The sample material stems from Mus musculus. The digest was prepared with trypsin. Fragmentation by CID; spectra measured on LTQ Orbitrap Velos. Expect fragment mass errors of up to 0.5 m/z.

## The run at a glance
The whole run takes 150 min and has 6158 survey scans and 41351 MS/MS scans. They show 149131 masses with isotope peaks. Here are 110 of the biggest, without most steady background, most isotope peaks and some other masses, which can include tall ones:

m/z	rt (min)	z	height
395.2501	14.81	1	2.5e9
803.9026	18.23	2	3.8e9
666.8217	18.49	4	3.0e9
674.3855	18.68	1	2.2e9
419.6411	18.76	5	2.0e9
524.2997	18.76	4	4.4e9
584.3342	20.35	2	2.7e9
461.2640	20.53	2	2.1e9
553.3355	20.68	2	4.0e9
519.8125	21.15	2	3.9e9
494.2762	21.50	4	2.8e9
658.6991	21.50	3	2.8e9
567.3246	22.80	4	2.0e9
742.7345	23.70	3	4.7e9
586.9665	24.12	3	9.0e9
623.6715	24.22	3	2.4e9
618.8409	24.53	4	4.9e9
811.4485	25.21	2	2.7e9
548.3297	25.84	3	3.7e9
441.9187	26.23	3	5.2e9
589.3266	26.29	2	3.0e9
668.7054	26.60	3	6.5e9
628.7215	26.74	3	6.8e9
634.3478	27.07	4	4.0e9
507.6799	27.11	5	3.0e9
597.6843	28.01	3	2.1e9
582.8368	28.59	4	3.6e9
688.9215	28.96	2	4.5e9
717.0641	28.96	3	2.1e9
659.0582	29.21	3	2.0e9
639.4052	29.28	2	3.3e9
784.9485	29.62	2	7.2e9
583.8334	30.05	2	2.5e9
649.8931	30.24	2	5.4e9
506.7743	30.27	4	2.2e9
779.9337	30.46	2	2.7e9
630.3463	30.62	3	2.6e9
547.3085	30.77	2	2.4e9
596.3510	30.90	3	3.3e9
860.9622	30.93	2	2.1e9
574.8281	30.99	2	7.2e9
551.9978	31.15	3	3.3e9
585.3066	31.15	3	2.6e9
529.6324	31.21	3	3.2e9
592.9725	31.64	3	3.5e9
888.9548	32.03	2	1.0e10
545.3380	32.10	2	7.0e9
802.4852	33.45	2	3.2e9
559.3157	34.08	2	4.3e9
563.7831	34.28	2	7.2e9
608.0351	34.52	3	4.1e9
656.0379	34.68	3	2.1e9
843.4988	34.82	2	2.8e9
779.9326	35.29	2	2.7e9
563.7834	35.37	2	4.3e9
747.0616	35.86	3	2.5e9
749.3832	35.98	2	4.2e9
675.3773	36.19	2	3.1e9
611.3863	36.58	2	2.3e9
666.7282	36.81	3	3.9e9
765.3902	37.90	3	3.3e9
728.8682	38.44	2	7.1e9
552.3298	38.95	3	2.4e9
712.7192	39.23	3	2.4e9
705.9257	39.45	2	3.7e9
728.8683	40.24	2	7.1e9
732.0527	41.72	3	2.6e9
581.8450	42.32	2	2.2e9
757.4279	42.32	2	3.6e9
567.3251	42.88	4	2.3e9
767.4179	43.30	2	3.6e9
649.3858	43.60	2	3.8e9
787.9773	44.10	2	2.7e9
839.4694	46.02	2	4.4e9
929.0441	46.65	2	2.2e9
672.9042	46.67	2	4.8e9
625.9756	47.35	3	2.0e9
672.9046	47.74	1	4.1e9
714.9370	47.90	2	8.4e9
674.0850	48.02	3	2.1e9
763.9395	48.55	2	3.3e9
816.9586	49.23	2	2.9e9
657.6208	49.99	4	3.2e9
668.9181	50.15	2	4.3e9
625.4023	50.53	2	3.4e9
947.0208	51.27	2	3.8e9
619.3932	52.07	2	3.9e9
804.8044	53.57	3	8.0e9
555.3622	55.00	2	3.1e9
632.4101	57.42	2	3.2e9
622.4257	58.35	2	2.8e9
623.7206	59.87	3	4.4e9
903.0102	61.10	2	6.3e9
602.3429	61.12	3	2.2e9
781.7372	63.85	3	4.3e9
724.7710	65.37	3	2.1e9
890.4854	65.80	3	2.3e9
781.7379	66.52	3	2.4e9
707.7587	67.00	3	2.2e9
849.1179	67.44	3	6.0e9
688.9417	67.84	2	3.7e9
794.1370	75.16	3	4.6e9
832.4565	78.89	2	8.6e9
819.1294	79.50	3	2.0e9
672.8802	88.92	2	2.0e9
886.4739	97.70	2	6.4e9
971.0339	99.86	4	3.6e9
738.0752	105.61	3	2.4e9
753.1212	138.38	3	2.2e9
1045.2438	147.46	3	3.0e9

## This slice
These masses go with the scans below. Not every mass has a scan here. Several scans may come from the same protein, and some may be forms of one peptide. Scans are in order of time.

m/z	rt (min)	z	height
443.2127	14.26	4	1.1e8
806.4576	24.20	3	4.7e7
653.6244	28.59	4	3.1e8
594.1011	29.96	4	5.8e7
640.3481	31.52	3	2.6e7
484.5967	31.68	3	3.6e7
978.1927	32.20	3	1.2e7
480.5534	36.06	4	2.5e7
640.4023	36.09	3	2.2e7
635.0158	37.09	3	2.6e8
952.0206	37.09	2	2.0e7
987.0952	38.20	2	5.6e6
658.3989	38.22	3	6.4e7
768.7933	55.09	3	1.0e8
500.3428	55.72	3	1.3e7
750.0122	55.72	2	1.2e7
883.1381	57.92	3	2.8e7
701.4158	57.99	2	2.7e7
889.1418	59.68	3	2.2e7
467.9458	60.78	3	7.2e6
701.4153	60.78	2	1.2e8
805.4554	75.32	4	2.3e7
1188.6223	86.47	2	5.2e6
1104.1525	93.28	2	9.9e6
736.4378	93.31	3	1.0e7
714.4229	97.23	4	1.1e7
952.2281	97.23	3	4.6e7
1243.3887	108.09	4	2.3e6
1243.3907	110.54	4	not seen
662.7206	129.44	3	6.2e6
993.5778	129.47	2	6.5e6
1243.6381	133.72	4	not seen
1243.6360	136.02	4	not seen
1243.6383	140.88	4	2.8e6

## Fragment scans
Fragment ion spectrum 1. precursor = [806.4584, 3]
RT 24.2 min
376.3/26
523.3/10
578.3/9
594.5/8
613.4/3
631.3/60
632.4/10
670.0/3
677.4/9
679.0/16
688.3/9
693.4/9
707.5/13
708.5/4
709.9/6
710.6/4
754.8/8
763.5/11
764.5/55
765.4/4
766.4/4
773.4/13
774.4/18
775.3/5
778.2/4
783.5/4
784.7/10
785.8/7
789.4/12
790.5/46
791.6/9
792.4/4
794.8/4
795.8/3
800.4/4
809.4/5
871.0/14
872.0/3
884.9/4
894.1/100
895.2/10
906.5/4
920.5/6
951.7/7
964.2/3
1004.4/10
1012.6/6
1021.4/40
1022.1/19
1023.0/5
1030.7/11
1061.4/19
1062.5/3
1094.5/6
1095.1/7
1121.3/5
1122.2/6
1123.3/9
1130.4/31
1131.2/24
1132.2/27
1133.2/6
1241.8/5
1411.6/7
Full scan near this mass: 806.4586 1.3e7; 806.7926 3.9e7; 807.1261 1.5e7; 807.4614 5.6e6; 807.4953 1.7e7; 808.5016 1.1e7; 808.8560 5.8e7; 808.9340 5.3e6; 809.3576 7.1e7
What each peak is: 376.3 [y1], 578.3 [y3], 677.4 [y4], 1004.4 [y7], 1061.4 [y8], 709.9 [y9++], 894.1 [y13++], 951.7 [y14++], 1030.7 [y16++], 631.3 [b5], 688.3 [b6], 679.0 [b10++], 707.5 [b11++], 871.0 [b14++], 920.5 [b15++], 964.2 [b16++], 1021.4 [b17++], 789.4 [y5-NH3], 613.4 [b5-H2O], 783.5 [b7-H2O], 1012.6 [b17-H2O++], 773.4 [a7], 632.4 [b5 isotope], 1062.5 [y8 isotope]
First choice: [+229.1629]-GAGTN[+0.9840]GLPTK[+229.1629]GPTEVSDK[+229.1629]
Estimated probability: 98%
From: UPF0729 protein C18orf32 homolog (Q91WE4)

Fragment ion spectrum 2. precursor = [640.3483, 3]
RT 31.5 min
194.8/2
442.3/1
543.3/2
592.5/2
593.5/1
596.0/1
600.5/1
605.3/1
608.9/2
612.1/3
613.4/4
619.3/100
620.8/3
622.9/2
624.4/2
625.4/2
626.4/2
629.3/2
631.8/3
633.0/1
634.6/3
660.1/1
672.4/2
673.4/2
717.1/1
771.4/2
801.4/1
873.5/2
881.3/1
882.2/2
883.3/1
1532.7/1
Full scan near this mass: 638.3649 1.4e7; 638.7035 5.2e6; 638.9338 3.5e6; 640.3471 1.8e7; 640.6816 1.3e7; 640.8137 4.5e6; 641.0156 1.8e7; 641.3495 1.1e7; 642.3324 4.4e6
What each peak is: 673.4 [b10++], 873.5 [b14++], 634.6 [parent-H2O+++]
First choice: [+229.1629]-TLVENGEM[+15.9949]ILADGRR
Estimated probability: 90%
From: von Willebrand factor A domain-containing protein 8 (Vwa8, Q8CC88)

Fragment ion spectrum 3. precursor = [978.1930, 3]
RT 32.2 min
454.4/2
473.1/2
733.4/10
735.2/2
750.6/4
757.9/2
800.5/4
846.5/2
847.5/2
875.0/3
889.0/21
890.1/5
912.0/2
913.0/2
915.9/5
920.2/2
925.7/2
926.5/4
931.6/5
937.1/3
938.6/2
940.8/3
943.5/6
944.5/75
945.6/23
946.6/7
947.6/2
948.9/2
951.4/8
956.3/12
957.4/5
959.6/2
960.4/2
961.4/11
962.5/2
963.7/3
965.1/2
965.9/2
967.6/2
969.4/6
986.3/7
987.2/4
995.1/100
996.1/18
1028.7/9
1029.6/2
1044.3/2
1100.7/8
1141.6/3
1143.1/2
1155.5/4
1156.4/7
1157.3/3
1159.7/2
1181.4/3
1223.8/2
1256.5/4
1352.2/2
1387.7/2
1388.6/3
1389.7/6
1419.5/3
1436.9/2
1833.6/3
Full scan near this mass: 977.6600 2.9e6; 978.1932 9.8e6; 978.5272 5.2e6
What each peak is: 847.5 [y6], 944.5 [y7], 1156.4 [y9], 1100.7 [y16++], 733.4 [b4], 846.5 [b5], 961.4 [b6], 1419.5 [b10], 889.0 [b11++], 995.1 [b13++], 926.5 [y7-H2O], 943.5 [b6-H2O], 945.6 [y7 isotope], 962.5 [b6 isotope], 1157.3 [y9 isotope]
First choice: [+229.1629]-TTWDIDTQTQK[+229.1629]PDPPASSEK[+229.1629]
Estimated probability: 90%
From: Phostensin (Ppp1r18, Q8BQ30)

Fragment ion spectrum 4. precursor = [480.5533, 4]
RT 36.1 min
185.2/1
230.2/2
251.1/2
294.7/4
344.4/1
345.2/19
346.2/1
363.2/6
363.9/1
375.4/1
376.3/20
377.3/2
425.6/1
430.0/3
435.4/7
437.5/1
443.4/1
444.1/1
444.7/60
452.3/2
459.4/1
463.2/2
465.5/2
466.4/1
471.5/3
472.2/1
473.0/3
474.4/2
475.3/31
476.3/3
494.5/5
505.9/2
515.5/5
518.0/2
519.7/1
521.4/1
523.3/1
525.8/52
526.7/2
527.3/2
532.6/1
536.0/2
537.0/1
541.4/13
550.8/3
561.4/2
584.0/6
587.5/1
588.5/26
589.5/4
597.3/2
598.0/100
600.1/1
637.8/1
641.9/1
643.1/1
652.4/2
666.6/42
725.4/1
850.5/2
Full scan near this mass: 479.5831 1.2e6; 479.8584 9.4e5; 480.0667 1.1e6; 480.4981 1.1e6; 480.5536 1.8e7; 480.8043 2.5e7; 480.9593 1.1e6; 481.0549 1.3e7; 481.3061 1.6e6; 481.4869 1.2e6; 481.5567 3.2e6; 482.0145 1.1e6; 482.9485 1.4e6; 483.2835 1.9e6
What each peak is: 376.3 [y1], 475.3 [y2], 588.5 [y3], 363.2 [y4++], 525.8 [y12+++], 345.2 [b1], 541.4 [b8++], 598.0 [b9++], 444.7 [y10+++ or b10+++], 666.6 [y10++ or b10++], 377.3 [y1 isotope], 476.3 [y2 isotope], 589.5 [y3 isotope]
First choice: [+229.1629]-DSRPLSPVLHLVK[+229.1629]
Estimated probability: 99%
From: SEC24 homolog B, COPII coat complex component (Sec24b, Q80ZX0)

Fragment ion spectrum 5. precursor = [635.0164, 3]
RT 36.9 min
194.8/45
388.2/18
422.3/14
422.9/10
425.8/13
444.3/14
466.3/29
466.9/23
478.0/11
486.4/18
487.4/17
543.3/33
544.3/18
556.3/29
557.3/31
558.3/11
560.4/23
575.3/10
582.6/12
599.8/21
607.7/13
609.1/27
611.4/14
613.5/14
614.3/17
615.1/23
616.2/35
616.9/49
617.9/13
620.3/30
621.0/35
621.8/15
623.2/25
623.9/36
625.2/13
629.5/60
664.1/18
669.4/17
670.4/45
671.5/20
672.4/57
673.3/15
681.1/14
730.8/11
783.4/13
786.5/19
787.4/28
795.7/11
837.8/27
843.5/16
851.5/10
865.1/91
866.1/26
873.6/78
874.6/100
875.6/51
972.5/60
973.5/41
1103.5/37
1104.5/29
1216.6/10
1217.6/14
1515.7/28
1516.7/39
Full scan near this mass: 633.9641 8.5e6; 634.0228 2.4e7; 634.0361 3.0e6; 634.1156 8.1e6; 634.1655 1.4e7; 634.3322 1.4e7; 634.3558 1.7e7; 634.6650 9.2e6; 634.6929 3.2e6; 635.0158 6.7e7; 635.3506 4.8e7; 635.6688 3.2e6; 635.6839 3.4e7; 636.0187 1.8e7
What each peak is: 388.2 [y3], 194.8 [y3++], 466.3 [y8++], 616.2 [y11++], 681.1 [y12++], 730.8 [y13++], 444.3 [b2], 543.3 [b3], 672.4 [b4], 843.5 [b6], 422.3 [b6++], 972.5 [b7], 1103.5 [b8], 1216.6 [b9], 609.1 [b9++], 1515.7 [b12], 865.1 [b14++], 556.3 [y5-H2O], 669.4 [y6-H2O], 783.4 [y7-NH3], 599.8 [b9-H2O++], 787.4 [y14++ or b13++], 673.3 [b4 isotope], 973.5 [b7 isotope], 1104.5 [b8 isotope]
First choice: [+229.1629]-TLVENGEMILADGRR
Estimated probability: 99%
From: von Willebrand factor A domain-containing protein 8 (Vwa8, Q8CC88)

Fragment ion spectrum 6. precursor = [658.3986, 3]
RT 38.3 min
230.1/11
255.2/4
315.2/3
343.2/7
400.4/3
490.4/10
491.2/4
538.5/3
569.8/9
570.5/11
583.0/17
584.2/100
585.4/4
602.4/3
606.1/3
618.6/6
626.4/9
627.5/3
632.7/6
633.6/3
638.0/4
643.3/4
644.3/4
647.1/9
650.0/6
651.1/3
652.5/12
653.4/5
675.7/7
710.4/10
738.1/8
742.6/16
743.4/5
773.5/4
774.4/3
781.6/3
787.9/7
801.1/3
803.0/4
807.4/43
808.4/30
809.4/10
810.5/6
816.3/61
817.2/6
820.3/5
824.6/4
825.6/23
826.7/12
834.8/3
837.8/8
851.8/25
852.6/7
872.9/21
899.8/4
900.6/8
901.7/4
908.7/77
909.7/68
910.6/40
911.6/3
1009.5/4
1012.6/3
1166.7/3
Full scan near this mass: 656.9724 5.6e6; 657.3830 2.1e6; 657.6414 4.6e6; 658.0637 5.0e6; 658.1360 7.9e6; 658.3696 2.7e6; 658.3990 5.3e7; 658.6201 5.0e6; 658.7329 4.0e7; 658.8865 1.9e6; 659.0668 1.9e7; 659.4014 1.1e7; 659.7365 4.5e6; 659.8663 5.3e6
What each peak is: 400.4 [y4], 807.4 [y9], 583.0 [y10++], 742.6 [y13++], 490.4 [b2], 1166.7 [b6], 584.2 [b6++], 738.1 [b10++], 851.8 [b13++], 255.2 [y2-NH3], 315.2 [a1], 710.4 [y8 or b4], 816.3 [y14++ or b12++], 491.2 [b2 isotope]
First choice: [+229.1629]-LFYGVK[+229.1629]PGPGVGAPR
Estimated probability: 99%
From: Phostensin (Ppp1r18, Q8BQ30)

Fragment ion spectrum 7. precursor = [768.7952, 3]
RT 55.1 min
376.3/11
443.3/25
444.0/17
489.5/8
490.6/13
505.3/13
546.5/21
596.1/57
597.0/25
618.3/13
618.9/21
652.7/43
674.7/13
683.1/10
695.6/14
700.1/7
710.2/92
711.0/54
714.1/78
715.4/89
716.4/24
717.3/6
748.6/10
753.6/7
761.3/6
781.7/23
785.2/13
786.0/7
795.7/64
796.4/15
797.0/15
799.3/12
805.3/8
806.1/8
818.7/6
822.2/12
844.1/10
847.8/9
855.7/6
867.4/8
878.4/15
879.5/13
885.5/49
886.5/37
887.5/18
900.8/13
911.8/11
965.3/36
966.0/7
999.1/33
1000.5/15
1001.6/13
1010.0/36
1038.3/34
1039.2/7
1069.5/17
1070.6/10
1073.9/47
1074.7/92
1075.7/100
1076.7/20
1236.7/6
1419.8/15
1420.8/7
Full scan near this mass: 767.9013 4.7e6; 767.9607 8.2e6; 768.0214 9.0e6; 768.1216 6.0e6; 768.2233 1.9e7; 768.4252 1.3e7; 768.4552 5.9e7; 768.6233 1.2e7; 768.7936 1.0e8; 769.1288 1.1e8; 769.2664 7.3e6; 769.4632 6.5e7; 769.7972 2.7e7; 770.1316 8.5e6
What each peak is: 376.3 [y1], 505.3 [y2], 618.3 [y3], 715.4 [y4], 878.4 [y5], 683.1 [y7++], 748.6 [y8++], 805.3 [y9++], 911.8 [y11++], 1010.0 [y13++], 596.1 [b4], 1069.5 [b8], 714.1 [b9++], 795.7 [b10++], 844.1 [b11++], 900.8 [b12++], 965.3 [b13++], 796.4 [y9-H2O++], 1000.5 [y13-H2O++], 597.0 [b4 isotope], 716.4 [y4 isotope], 1070.6 [b8 isotope]
First choice: [+229.1629]-GPVLVNMEK[+229.1629]YPIEK[+229.1629]
Estimated probability: 99%
From: von Willebrand factor A domain-containing protein 8 (Vwa8, Q8CC88)

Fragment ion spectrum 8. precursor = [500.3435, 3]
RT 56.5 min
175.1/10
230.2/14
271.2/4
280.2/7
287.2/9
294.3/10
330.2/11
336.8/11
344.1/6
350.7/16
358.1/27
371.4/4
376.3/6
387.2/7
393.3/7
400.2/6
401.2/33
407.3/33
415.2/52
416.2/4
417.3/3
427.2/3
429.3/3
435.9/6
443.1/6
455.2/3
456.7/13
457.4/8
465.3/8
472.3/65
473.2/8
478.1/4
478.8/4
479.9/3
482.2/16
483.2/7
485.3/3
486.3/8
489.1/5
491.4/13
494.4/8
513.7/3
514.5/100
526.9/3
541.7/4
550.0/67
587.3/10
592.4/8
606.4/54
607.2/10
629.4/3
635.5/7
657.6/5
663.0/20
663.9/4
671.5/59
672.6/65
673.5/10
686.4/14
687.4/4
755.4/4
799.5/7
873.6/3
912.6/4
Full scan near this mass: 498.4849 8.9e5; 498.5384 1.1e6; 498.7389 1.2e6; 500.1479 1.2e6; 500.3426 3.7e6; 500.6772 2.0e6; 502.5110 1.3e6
What each peak is: 175.1 [y1], 401.2 [y3], 472.3 [y4], 686.4 [y6], 799.5 [y7], 400.2 [y7++], 350.7 [b2++], 407.3 [b3++], 514.5 [b5++], 550.0 [b6++], 606.4 [b7++], 663.0 [b8++], 672.6 [a2], 294.3 [y5++ or b1++], 456.7 [y8++ or b4++], 587.3 [y5 or b1], 473.2 [y4 isotope], 687.4 [y6 isotope]
First choice: [+229.1629]-K[+229.1629]LLVDAILR
Estimated probability: 99%
From: Ufm1-specific protease 2 (Ufsp2, Q99K23)

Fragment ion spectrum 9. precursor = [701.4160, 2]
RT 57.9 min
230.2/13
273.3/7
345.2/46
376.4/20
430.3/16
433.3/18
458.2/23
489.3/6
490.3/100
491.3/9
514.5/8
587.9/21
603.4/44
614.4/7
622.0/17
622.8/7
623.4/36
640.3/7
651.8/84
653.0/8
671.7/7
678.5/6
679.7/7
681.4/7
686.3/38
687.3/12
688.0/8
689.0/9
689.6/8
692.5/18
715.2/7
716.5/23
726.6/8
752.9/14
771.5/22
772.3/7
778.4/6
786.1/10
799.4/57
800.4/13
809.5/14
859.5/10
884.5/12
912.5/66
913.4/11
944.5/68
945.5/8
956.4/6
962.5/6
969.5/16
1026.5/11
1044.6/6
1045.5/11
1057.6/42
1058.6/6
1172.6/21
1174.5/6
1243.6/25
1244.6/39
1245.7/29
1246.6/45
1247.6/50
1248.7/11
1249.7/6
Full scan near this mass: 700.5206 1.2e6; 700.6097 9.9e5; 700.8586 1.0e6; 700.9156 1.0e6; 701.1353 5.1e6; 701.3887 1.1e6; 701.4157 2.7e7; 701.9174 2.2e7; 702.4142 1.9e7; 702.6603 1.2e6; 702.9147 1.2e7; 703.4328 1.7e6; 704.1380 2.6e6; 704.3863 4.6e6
What each peak is: 376.4 [y1], 433.3 [y2], 490.3 [y3], 603.4 [y4], 716.5 [y5], 944.5 [y6], 1057.6 [y7], 345.2 [b1], 458.2 [b2], 686.3 [b3], 799.4 [b4], 912.5 [b5], 969.5 [b6], 1026.5 [b7], 430.3 [a2], 884.5 [a5], 692.5 [parent-H2O++], 491.3 [y3 isotope], 687.3 [b3 isotope], 800.4 [b4 isotope], 913.4 [b5 isotope], 945.5 [y6 isotope], 1058.6 [y7 isotope]
First choice: [+229.1629]-DIC[+125.0477]LIGGK[+229.1629]
Estimated probability: 99%
From: von Willebrand factor A domain-containing protein 8 (Vwa8, Q8CC88)

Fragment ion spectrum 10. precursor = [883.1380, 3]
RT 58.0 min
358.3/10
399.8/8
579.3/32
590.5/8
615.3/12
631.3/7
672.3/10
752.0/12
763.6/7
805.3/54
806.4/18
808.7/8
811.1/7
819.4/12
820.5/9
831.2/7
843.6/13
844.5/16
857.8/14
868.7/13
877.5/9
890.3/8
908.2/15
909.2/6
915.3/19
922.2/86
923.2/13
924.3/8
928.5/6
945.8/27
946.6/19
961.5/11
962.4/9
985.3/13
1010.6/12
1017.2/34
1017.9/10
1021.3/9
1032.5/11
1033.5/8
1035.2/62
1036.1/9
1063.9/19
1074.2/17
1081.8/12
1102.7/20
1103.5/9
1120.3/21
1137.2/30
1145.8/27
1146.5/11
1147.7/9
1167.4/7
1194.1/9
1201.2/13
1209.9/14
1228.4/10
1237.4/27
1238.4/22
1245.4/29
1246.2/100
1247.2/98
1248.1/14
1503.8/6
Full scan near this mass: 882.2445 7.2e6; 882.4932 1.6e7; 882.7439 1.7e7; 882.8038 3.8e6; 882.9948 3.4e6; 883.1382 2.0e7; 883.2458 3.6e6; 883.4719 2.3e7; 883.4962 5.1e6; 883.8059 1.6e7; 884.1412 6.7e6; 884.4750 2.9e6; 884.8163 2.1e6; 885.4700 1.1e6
What each peak is: 579.3 [y5], 805.3 [y7], 752.0 [y12++], 808.7 [y13++], 915.3 [y16++], 1017.2 [y18++], 1081.8 [y19++], 358.3 [b1], 615.3 [b3], 672.3 [b4], 819.4 [b5], 890.3 [b6], 961.5 [b7], 1032.5 [b8], 857.8 [b13++], 922.2 [b14++], 1035.2 [b16++], 1063.9 [b17++], 1120.3 [b18++], 1194.1 [b19++], 1237.4 [b20++], 1145.8 [y20++ or b9], 806.4 [y7 isotope], 1033.5 [b8 isotope]
First choice: [+229.1629]-QQEGFAAALGD[-18.0106]GK[+229.1629]EPEGIFSR
Estimated probability: 65%
Close rivals: [+229.1629]-QQEGFAAALGDGK[+229.1629]E[-18.0106]PEGIFSR, 20%
From: Large ribosomal subunit protein bL20m (Mrpl20, Q9CQL4)

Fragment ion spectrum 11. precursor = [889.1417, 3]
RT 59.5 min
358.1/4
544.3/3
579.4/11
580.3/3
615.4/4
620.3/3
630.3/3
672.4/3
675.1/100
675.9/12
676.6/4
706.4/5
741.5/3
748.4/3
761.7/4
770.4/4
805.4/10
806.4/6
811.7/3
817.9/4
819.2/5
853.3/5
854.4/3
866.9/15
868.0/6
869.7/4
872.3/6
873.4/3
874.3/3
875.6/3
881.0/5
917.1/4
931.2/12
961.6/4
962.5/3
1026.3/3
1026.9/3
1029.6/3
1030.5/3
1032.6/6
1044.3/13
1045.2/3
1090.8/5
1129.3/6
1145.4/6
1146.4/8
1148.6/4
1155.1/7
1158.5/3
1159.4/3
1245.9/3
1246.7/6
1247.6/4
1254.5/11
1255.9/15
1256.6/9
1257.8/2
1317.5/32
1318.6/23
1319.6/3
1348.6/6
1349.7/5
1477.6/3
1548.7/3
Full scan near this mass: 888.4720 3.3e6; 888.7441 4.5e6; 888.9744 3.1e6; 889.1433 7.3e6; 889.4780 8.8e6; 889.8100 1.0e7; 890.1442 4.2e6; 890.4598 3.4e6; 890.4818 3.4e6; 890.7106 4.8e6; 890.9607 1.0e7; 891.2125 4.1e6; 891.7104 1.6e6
What each peak is: 579.4 [y5], 805.4 [y7], 1348.6 [y10], 675.1 [y10++], 358.1 [b1], 615.4 [b3], 672.4 [b4], 819.2 [b5], 961.6 [b7], 1032.6 [b8], 1317.5 [b11], 866.9 [b13++], 931.2 [b14++], 1044.3 [b16++], 1129.3 [b18++], 872.3 [b6-H2O], 580.3 [y5 isotope], 806.4 [y7 isotope], 962.5 [b7 isotope], 1318.6 [b11 isotope], 1349.7 [y10 isotope]
First choice: [+229.1629]-QQEGFAAALGDGK[+229.1629]EPEGIFSR
Estimated probability: 99%
From: Large ribosomal subunit protein bL20m (Mrpl20, Q9CQL4)

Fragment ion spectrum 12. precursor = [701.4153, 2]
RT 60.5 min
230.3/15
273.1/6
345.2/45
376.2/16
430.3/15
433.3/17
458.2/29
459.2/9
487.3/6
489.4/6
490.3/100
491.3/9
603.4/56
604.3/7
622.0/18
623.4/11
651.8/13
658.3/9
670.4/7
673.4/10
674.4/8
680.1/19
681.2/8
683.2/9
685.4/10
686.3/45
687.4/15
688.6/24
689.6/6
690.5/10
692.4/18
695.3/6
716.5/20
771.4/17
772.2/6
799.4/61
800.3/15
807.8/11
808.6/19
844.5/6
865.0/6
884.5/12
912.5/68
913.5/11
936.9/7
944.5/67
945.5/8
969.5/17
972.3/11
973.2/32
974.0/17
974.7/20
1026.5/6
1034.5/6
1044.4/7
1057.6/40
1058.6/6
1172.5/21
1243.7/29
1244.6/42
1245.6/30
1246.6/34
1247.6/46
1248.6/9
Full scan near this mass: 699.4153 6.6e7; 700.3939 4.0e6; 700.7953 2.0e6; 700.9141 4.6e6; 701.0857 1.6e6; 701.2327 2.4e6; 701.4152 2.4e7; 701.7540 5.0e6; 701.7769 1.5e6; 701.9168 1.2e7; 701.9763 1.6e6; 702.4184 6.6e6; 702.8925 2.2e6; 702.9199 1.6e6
The same precursor as scan 9, but 3 min later. The peaks in common include that scan's b7, y1, y2, y3, y4, y5, y6 and y7.
What each peak is: 376.2 [y1], 433.3 [y2], 490.3 [y3], 603.4 [y4], 716.5 [y5], 944.5 [y6], 1057.6 [y7], 345.2 [b1], 458.2 [b2], 686.3 [b3], 799.4 [b4], 912.5 [b5], 969.5 [b6], 1026.5 [b7], 430.3 [a2], 658.3 [a3], 771.4 [a4], 884.5 [a5], 692.4 [parent-H2O++], 459.2 [b2 isotope], 491.3 [y3 isotope], 604.3 [y4 isotope], 687.4 [b3 isotope], 800.3 [b4 isotope], 913.5 [b5 isotope], 945.5 [y6 isotope], 1058.6 [y7 isotope]
First choice: [+229.1629]-DIC[+125.0477]LIGGK[+229.1629]
Estimated probability: 99%
From: von Willebrand factor A domain-containing protein 8 (Vwa8, Q8CC88)

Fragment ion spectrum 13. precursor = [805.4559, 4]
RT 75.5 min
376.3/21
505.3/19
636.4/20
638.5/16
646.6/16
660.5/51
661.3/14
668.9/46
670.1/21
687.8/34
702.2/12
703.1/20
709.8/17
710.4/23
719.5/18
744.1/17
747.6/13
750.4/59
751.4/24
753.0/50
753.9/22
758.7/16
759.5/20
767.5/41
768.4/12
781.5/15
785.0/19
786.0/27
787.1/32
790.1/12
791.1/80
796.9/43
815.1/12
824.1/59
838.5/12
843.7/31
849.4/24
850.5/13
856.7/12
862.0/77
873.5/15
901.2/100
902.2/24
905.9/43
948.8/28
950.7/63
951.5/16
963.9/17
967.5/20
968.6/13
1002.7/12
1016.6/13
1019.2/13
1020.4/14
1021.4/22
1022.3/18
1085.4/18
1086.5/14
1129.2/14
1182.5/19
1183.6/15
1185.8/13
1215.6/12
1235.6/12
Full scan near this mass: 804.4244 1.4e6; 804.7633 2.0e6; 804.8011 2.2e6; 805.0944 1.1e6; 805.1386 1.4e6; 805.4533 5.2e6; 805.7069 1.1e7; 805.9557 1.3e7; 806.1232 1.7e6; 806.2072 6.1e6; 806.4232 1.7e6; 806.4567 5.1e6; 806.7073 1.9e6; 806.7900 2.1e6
What each peak is: 376.3 [y1], 505.3 [y2], 636.4 [y3], 750.4 [y4], 849.4 [y5], 1215.6 [y9], 787.1 [y10++], 843.7 [y11++], 901.2 [y12++], 950.7 [y13++], 1019.2 [y14++], 838.5 [b5], 967.5 [b6], 660.5 [b9++], 824.1 [b12++], 1002.7 [b13++], 668.9 [b13+++], 687.8 [b14+++], 1129.2 [b16++], 753.0 [b16+++], 1185.8 [b17++], 791.1 [b17+++], 862.0 [b19+++], 905.9 [b20+++], 815.1 [b12-H2O++], 767.5 [b11++ or b4], 751.4 [y4 isotope], 850.5 [y5 isotope], 968.6 [b6 isotope]
First choice: [+229.1629]-VLC[+125.0477]PAETNHVDIK[+229.1629]GPVLVNMEK[+229.1629]
Estimated probability: 99%
From: von Willebrand factor A domain-containing protein 8 (Vwa8, Q8CC88)

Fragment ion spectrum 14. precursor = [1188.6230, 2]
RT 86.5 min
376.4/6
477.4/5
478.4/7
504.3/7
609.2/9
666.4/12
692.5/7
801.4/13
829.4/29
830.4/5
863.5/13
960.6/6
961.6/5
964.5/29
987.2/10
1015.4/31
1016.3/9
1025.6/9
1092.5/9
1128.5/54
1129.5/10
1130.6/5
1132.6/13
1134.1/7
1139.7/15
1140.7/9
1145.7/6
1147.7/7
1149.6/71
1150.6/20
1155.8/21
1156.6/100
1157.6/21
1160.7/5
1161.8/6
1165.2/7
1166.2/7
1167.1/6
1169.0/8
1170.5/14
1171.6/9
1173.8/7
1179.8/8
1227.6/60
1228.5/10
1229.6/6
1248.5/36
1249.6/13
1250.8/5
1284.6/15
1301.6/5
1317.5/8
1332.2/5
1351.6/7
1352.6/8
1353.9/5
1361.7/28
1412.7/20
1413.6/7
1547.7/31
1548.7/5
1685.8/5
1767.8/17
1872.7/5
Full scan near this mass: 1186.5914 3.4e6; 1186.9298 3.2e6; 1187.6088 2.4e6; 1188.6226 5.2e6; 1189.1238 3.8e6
What each peak is: 504.3 [y2], 692.5 [y4], 863.5 [y6], 964.5 [y7], 1092.5 [y8], 1149.6 [y9], 1248.5 [y10], 1361.7 [y11], 1547.7 [y12], 1767.8 [y14], 478.4 [b2], 609.2 [b3], 666.4 [b4], 829.4 [b5], 1015.4 [b6], 1128.5 [b7], 1227.6 [b8], 1284.6 [b9], 1412.7 [b10], 1872.7 [b15], 1132.6 [y9-NH3], 801.4 [a5], 1179.8 [parent-H2O++], 830.4 [b5 isotope], 1016.3 [b6 isotope], 1129.5 [b7 isotope], 1150.6 [y9 isotope], 1228.5 [b8 isotope], 1249.6 [y10 isotope], 1413.6 [b10 isotope], 1548.7 [y12 isotope]
First choice: [+229.1629]-TFMGYWIVGQTGNGMQK[+229.1629]
Estimated probability: 99%
From: von Willebrand factor A domain-containing protein 8 (Vwa8, Q8CC88)

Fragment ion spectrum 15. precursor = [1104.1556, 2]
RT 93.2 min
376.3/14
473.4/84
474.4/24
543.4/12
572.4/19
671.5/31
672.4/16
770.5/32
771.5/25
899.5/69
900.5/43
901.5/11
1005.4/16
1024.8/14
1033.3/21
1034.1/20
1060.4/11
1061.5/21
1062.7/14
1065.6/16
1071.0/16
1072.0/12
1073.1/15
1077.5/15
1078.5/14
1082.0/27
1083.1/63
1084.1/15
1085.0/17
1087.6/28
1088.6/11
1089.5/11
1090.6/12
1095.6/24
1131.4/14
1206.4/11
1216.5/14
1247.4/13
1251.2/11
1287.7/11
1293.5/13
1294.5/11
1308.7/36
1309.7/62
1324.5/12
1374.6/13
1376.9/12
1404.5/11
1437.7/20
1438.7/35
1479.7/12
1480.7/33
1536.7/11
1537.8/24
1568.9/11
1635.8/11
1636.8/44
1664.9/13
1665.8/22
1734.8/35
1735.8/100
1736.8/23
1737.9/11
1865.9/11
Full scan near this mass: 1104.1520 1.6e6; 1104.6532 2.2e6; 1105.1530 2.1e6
What each peak is: 376.3 [y1], 473.4 [y2], 572.4 [y3], 1308.7 [y10], 1437.7 [y11], 1664.9 [y13], 543.4 [b3], 770.5 [b5], 899.5 [b6], 1479.7 [b11], 1635.8 [b13], 1734.8 [b14], 1077.5 [b8-H2O], 671.5 [y4 or b4], 1536.7 [y12 or b12], 474.4 [y2 isotope], 900.5 [b6 isotope]
First choice: [+229.1629]-ITVQVEPVC[+125.0477]GVGVVPK[+229.1629]
Estimated probability: 99%
From: Phosphatidylinositol 4-phosphate 5-kinase type-1 gamma (Pip5k1c, O70161)

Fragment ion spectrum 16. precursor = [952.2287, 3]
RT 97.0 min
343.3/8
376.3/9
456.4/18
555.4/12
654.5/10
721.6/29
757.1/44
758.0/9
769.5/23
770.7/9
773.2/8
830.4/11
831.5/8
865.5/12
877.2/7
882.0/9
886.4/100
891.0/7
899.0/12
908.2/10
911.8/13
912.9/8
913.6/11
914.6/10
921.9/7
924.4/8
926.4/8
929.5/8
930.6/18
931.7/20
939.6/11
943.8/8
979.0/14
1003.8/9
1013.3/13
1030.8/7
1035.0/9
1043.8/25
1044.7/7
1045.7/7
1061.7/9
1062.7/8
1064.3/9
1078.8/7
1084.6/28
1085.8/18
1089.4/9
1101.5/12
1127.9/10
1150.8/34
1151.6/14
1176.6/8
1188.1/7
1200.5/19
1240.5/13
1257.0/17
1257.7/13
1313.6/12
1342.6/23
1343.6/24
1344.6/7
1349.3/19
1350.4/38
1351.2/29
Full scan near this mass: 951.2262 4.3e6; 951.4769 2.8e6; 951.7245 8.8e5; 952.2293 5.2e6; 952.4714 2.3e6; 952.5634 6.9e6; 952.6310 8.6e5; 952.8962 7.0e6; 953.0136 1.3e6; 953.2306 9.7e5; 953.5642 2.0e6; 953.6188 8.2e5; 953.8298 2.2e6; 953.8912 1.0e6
What each peak is: 376.3 [y1], 830.4 [y4], 931.7 [y5], 1030.8 [y6], 1342.6 [y9], 886.4 [y11++], 943.8 [y12++], 979.0 [y13++], 1043.8 [y14++], 1101.5 [y15++], 1150.8 [y16++], 1200.5 [y17++], 1257.0 [y18++], 343.3 [b1], 456.4 [b2], 555.4 [b3], 654.5 [b4], 769.5 [b5], 1084.6 [b8], 721.6 [b9++], 757.1 [b10++], 1013.3 [b15++], 1240.5 [b18++], 877.2 [y11-H2O++], 831.5 [y4 isotope], 1343.6 [y9 isotope]
First choice: [+229.1629]-ILVVDEADK[+229.1629]APTNVTC[+125.0477]ILK[+229.1629]
Estimated probability: 99%
From: von Willebrand factor A domain-containing protein 8 (Vwa8, Q8CC88)

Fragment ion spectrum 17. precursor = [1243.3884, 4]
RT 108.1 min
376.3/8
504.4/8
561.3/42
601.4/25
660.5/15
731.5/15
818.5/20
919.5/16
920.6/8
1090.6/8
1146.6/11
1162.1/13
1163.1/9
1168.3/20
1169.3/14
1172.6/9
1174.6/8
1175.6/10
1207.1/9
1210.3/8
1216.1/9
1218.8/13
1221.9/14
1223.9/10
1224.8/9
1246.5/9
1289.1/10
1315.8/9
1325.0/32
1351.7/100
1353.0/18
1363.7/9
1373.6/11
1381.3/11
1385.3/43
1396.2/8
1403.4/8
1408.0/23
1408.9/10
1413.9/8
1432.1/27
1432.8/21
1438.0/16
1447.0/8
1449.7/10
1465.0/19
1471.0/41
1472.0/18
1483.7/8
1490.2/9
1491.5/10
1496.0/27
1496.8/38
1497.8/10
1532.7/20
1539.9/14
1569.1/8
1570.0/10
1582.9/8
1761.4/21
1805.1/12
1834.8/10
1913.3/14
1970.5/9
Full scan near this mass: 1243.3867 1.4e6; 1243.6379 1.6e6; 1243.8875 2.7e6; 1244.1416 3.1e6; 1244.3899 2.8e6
What each peak is: 376.3 [y1], 504.4 [y2], 561.3 [y3], 660.5 [y4], 731.5 [y5], 818.5 [y6], 919.5 [y7], 1146.6 [y9], 1449.7 [y12], 1218.8 [y19++], 1325.0 [y21++], 1381.3 [y22++], 1569.1 [y24++], 1396.2 [y34+++], 601.4 [b3], 1090.6 [b8], 1246.5 [b10], 1834.8 [b15], 1162.1 [b18++], 1447.0 [b21++], 1539.9 [b23++], 1761.4 [b27++], 1805.1 [b28++], 1913.3 [b30++], 1432.8 [y12-NH3], 1315.8 [y21-H2O++], 920.6 [y7 isotope]
First choice: [+229.1629]-EELPSTGFGVTQETEFC[+125.0477]IPDK[+229.1629]VSSDQLSSENLTSAVGQK[+229.1629]
Estimated probability: 99%
From: von Willebrand factor A domain-containing protein 8 (Vwa8, Q8CC88)

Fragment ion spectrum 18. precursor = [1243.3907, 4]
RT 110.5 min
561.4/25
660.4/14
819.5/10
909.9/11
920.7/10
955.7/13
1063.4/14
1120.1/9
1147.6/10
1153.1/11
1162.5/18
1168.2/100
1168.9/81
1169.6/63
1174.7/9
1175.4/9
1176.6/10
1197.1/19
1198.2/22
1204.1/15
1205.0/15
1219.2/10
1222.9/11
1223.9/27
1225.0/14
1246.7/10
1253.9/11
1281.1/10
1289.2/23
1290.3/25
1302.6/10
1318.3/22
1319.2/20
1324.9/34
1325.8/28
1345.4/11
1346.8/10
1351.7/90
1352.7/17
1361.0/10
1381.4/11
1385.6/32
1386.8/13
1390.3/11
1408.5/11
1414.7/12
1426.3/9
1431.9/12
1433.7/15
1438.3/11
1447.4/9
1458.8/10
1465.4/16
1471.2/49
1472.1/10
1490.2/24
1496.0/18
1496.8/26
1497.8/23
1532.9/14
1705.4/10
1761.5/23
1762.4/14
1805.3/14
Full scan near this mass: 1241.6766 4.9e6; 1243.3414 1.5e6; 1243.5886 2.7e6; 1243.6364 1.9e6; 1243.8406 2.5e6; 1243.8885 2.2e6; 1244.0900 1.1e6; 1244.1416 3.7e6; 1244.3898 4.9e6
The same precursor as scan 17, but 2 min later. Shared peaks include that scan's b10, b27++, b28++, y3, y4, y21++ and y22++.
What each peak is: 561.4 [y3], 660.4 [y4], 1324.9 [y21++], 1381.4 [y22++], 1147.6 [b9], 1246.7 [b10], 1761.5 [b27++], 1805.3 [b28++], 1458.8 [b12-NH3]
First choice: [+229.1629]-EELPSTGFGVTQETEFC[+125.0477]IPDK[+229.1629]VSSDQLSSENLTSAVGQK[+229.1629]
Estimated probability: 90%
From: von Willebrand factor A domain-containing protein 8 (Vwa8, Q8CC88)

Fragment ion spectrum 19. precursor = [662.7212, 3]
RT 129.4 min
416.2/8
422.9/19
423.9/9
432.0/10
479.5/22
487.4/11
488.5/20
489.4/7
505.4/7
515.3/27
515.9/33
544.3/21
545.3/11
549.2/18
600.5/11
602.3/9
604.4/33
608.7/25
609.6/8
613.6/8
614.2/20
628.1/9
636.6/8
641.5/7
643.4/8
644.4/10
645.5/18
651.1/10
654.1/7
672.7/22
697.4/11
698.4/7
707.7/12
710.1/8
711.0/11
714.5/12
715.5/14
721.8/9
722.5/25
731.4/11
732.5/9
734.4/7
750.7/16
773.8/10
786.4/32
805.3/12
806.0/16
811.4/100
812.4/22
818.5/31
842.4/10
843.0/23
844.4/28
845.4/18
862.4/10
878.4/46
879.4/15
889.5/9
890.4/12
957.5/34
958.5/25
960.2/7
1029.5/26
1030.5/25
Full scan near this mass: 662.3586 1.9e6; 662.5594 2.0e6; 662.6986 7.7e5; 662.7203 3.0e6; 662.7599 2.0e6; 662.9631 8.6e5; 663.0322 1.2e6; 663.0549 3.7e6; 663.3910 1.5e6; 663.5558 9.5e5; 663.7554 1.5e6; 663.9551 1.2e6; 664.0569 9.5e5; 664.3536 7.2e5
What each peak is: 416.2 [y4], 487.4 [y5], 544.3 [y6], 643.4 [y7], 714.5 [y8], 1029.5 [y11], 515.3 [y11++], 645.5 [y13++], 773.8 [y16++], 697.4 [b5], 844.4 [b6], 957.5 [b7], 750.7 [b13++], 786.4 [b14++], 842.4 [b15++], 878.4 [b16++], 958.5 [b7 isotope]
First choice: [+229.1629]-IPSGLFIPSMAVGAIAGR
Estimated probability: 99%
From: H(+)/Cl(-) exchange transporter 5 (Clcn5, Q9WVD4)

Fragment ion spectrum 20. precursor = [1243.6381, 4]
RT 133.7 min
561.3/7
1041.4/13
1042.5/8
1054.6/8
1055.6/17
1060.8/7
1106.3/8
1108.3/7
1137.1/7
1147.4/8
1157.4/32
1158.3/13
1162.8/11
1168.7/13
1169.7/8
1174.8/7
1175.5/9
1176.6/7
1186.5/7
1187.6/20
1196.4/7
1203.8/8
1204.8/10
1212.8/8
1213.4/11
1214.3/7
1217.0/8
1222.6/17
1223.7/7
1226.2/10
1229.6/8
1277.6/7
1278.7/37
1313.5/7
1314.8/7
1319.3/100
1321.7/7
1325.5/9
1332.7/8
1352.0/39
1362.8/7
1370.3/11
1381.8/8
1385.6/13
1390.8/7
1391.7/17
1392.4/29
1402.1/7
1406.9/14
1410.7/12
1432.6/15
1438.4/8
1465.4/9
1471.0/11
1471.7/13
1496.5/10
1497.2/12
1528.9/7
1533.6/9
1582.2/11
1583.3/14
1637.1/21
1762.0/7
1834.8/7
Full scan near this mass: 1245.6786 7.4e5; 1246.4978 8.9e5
What each peak is: 561.3 [y3], 1362.8 [y11], 1147.4 [b9], 1834.8 [b15], 1496.5 [b22++], 1583.3 [b24++]
First choice: [+229.1629]-EELPSTGFGVTQETEFC[+125.0477]IPDK[+229.1629]VSSDQLSSENLTSAVGQK[+229.1629] via the M+1 peak
Estimated probability: 50%
From: von Willebrand factor A domain-containing protein 8 (Vwa8, Q8CC88), if the peptide is right

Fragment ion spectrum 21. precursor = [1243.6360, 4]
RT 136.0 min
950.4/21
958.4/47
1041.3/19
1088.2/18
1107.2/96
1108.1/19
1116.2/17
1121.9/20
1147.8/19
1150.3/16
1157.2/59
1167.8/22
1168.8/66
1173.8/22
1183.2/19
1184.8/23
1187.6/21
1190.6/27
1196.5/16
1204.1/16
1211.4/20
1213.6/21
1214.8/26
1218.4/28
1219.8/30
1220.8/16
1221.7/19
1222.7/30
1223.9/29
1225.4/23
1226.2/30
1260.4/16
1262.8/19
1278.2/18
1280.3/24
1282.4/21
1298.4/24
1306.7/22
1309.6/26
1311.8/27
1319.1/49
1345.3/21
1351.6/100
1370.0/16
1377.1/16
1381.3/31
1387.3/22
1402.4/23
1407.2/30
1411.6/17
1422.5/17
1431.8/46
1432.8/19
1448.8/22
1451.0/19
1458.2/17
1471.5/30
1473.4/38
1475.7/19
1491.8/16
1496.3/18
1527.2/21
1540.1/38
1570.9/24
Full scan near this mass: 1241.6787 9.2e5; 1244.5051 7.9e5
What each peak is: none made
First choice: none found

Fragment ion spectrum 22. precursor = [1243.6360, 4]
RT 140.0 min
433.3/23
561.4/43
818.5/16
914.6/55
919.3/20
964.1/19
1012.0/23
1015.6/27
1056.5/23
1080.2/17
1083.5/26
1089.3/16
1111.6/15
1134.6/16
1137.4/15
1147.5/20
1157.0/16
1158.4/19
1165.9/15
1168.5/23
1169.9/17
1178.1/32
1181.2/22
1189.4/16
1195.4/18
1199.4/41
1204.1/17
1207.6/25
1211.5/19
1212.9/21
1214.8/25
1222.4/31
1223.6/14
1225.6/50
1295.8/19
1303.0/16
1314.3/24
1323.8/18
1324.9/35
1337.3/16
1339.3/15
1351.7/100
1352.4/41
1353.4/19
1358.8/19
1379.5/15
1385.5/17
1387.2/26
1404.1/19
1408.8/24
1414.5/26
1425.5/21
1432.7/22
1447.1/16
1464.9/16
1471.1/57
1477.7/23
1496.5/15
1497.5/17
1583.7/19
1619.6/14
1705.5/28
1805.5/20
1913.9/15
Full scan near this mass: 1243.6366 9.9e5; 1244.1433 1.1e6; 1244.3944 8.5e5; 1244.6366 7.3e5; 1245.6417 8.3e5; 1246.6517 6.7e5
What each peak is: 561.4 [y3], 818.5 [y6], 919.3 [y7], 1324.9 [y21++], 1147.5 [b9], 1447.1 [b21++], 1496.5 [b22++], 1583.7 [b24++], 1015.6 [y8-NH3], 1432.7 [y12-NH3]
First choice: [+229.1629]-EELPSTGFGVTQETEFC[+125.0477]IPDK[+229.1629]VSSDQLSSENLTSAVGQK[+229.1629] via the M+1 peak
Estimated probability: 40%
Close rivals: [+229.1629]-EELPSTGFGVTQ[+0.9840]ETEFC[+125.0477]IPDK[+229.1629]VSSDQLSSENLTSAVGQK[+229.1629], 25%; [+229.1629]-EELPSTGFGVTQETEFC[+125.0477]IPDK[+229.1629]VSSDQ[+0.9840]LSSENLTSAVGQK[+229.1629], 10%
From: von Willebrand factor A domain-containing protein 8 (Vwa8, Q8CC88), if the peptide is right

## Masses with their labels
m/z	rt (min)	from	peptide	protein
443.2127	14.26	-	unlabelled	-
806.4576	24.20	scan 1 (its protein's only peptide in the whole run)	[+229.1629]-GAGTN[+0.9840]GLPTK[+229.1629]GPTEVSDK[+229.1629]	UPF0729 protein C18orf32 homolog (Q91WE4) (rests on one peptide)
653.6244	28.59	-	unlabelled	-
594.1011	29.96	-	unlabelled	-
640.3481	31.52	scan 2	[+229.1629]-TLVENGEM[+15.9949]ILADGRR	Vwa8
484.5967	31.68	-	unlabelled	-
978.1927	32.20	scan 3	[+229.1629]-TTWDIDTQTQK[+229.1629]PDPPASSEK[+229.1629]	Ppp1r18
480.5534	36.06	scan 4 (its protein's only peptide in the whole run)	[+229.1629]-DSRPLSPVLHLVK[+229.1629]	Sec24b (rests on one peptide)
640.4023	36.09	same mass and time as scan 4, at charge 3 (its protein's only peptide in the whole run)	[+229.1629]-DSRPLSPVLHLVK[+229.1629]	Sec24b (rests on one peptide)
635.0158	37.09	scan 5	[+229.1629]-TLVENGEMILADGRR	Vwa8
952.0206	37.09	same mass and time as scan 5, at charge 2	[+229.1629]-TLVENGEMILADGRR	Vwa8
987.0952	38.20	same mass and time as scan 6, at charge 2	[+229.1629]-LFYGVK[+229.1629]PGPGVGAPR	Ppp1r18
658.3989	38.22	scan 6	[+229.1629]-LFYGVK[+229.1629]PGPGVGAPR	Ppp1r18
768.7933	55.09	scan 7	[+229.1629]-GPVLVNMEK[+229.1629]YPIEK[+229.1629]	Vwa8
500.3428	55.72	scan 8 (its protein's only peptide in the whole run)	[+229.1629]-K[+229.1629]LLVDAILR	Ufsp2 (rests on one peptide)
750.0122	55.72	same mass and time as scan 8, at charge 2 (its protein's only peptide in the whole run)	[+229.1629]-K[+229.1629]LLVDAILR	Ufsp2 (rests on one peptide)
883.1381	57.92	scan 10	[+229.1629]-QQEGFAAALGD[-18.0106]GK[+229.1629]EPEGIFSR (site uncertain)	Mrpl20
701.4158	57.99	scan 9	[+229.1629]-DIC[+125.0477]LIGGK[+229.1629]	Vwa8
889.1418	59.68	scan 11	[+229.1629]-QQEGFAAALGDGK[+229.1629]EPEGIFSR	Mrpl20
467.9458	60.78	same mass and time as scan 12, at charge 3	[+229.1629]-DIC[+125.0477]LIGGK[+229.1629]	Vwa8
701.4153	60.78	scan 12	[+229.1629]-DIC[+125.0477]LIGGK[+229.1629]	Vwa8
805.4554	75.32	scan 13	[+229.1629]-VLC[+125.0477]PAETNHVDIK[+229.1629]GPVLVNMEK[+229.1629]	Vwa8
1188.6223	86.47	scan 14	[+229.1629]-TFMGYWIVGQTGNGMQK[+229.1629]	Vwa8
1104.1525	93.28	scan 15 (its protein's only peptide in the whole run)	[+229.1629]-ITVQVEPVC[+125.0477]GVGVVPK[+229.1629]	Pip5k1c (rests on one peptide)
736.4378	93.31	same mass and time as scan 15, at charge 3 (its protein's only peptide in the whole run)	[+229.1629]-ITVQVEPVC[+125.0477]GVGVVPK[+229.1629]	Pip5k1c (rests on one peptide)
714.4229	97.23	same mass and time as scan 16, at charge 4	[+229.1629]-ILVVDEADK[+229.1629]APTNVTC[+125.0477]ILK[+229.1629]	Vwa8
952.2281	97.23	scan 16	[+229.1629]-ILVVDEADK[+229.1629]APTNVTC[+125.0477]ILK[+229.1629]	Vwa8
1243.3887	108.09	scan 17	[+229.1629]-EELPSTGFGVTQETEFC[+125.0477]IPDK[+229.1629]VSSDQLSSENLTSAVGQK[+229.1629]	Vwa8
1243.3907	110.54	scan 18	[+229.1629]-EELPSTGFGVTQETEFC[+125.0477]IPDK[+229.1629]VSSDQLSSENLTSAVGQK[+229.1629]	Vwa8
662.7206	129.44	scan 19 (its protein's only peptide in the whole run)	[+229.1629]-IPSGLFIPSMAVGAIAGR	Clcn5 (rests on one peptide)
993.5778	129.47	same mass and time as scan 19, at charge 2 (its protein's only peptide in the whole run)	[+229.1629]-IPSGLFIPSMAVGAIAGR	Clcn5 (rests on one peptide)
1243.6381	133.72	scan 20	[+229.1629]-EELPSTGFGVTQETEFC[+125.0477]IPDK[+229.1629]VSSDQLSSENLTSAVGQK[+229.1629] via the M+1 peak (only a guess)	Vwa8, if the peptide is right
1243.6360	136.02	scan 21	unlabelled	-
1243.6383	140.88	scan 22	[+229.1629]-EELPSTGFGVTQETEFC[+125.0477]IPDK[+229.1629]VSSDQLSSENLTSAVGQK[+229.1629] via the M+1 peak (only a guess)	Vwa8, if the peptide is right

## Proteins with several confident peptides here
- Scans 2, 5, 7, 9, 12, 13, 14, 16, 17 and 18: 7 peptides of von Willebrand factor A domain-containing protein 8 (Vwa8, Q8CC88). These scans cover residues 441-448, 842-875, 1045-1088 and 1313-1351 of its 1905 residues. Scans 20 and 22 may belong here too.
- Scans 3 and 6: 2 peptides of Phostensin (Ppp1r18, Q8BQ30). These scans cover residues 326-345 and 432-446 of its 594 residues.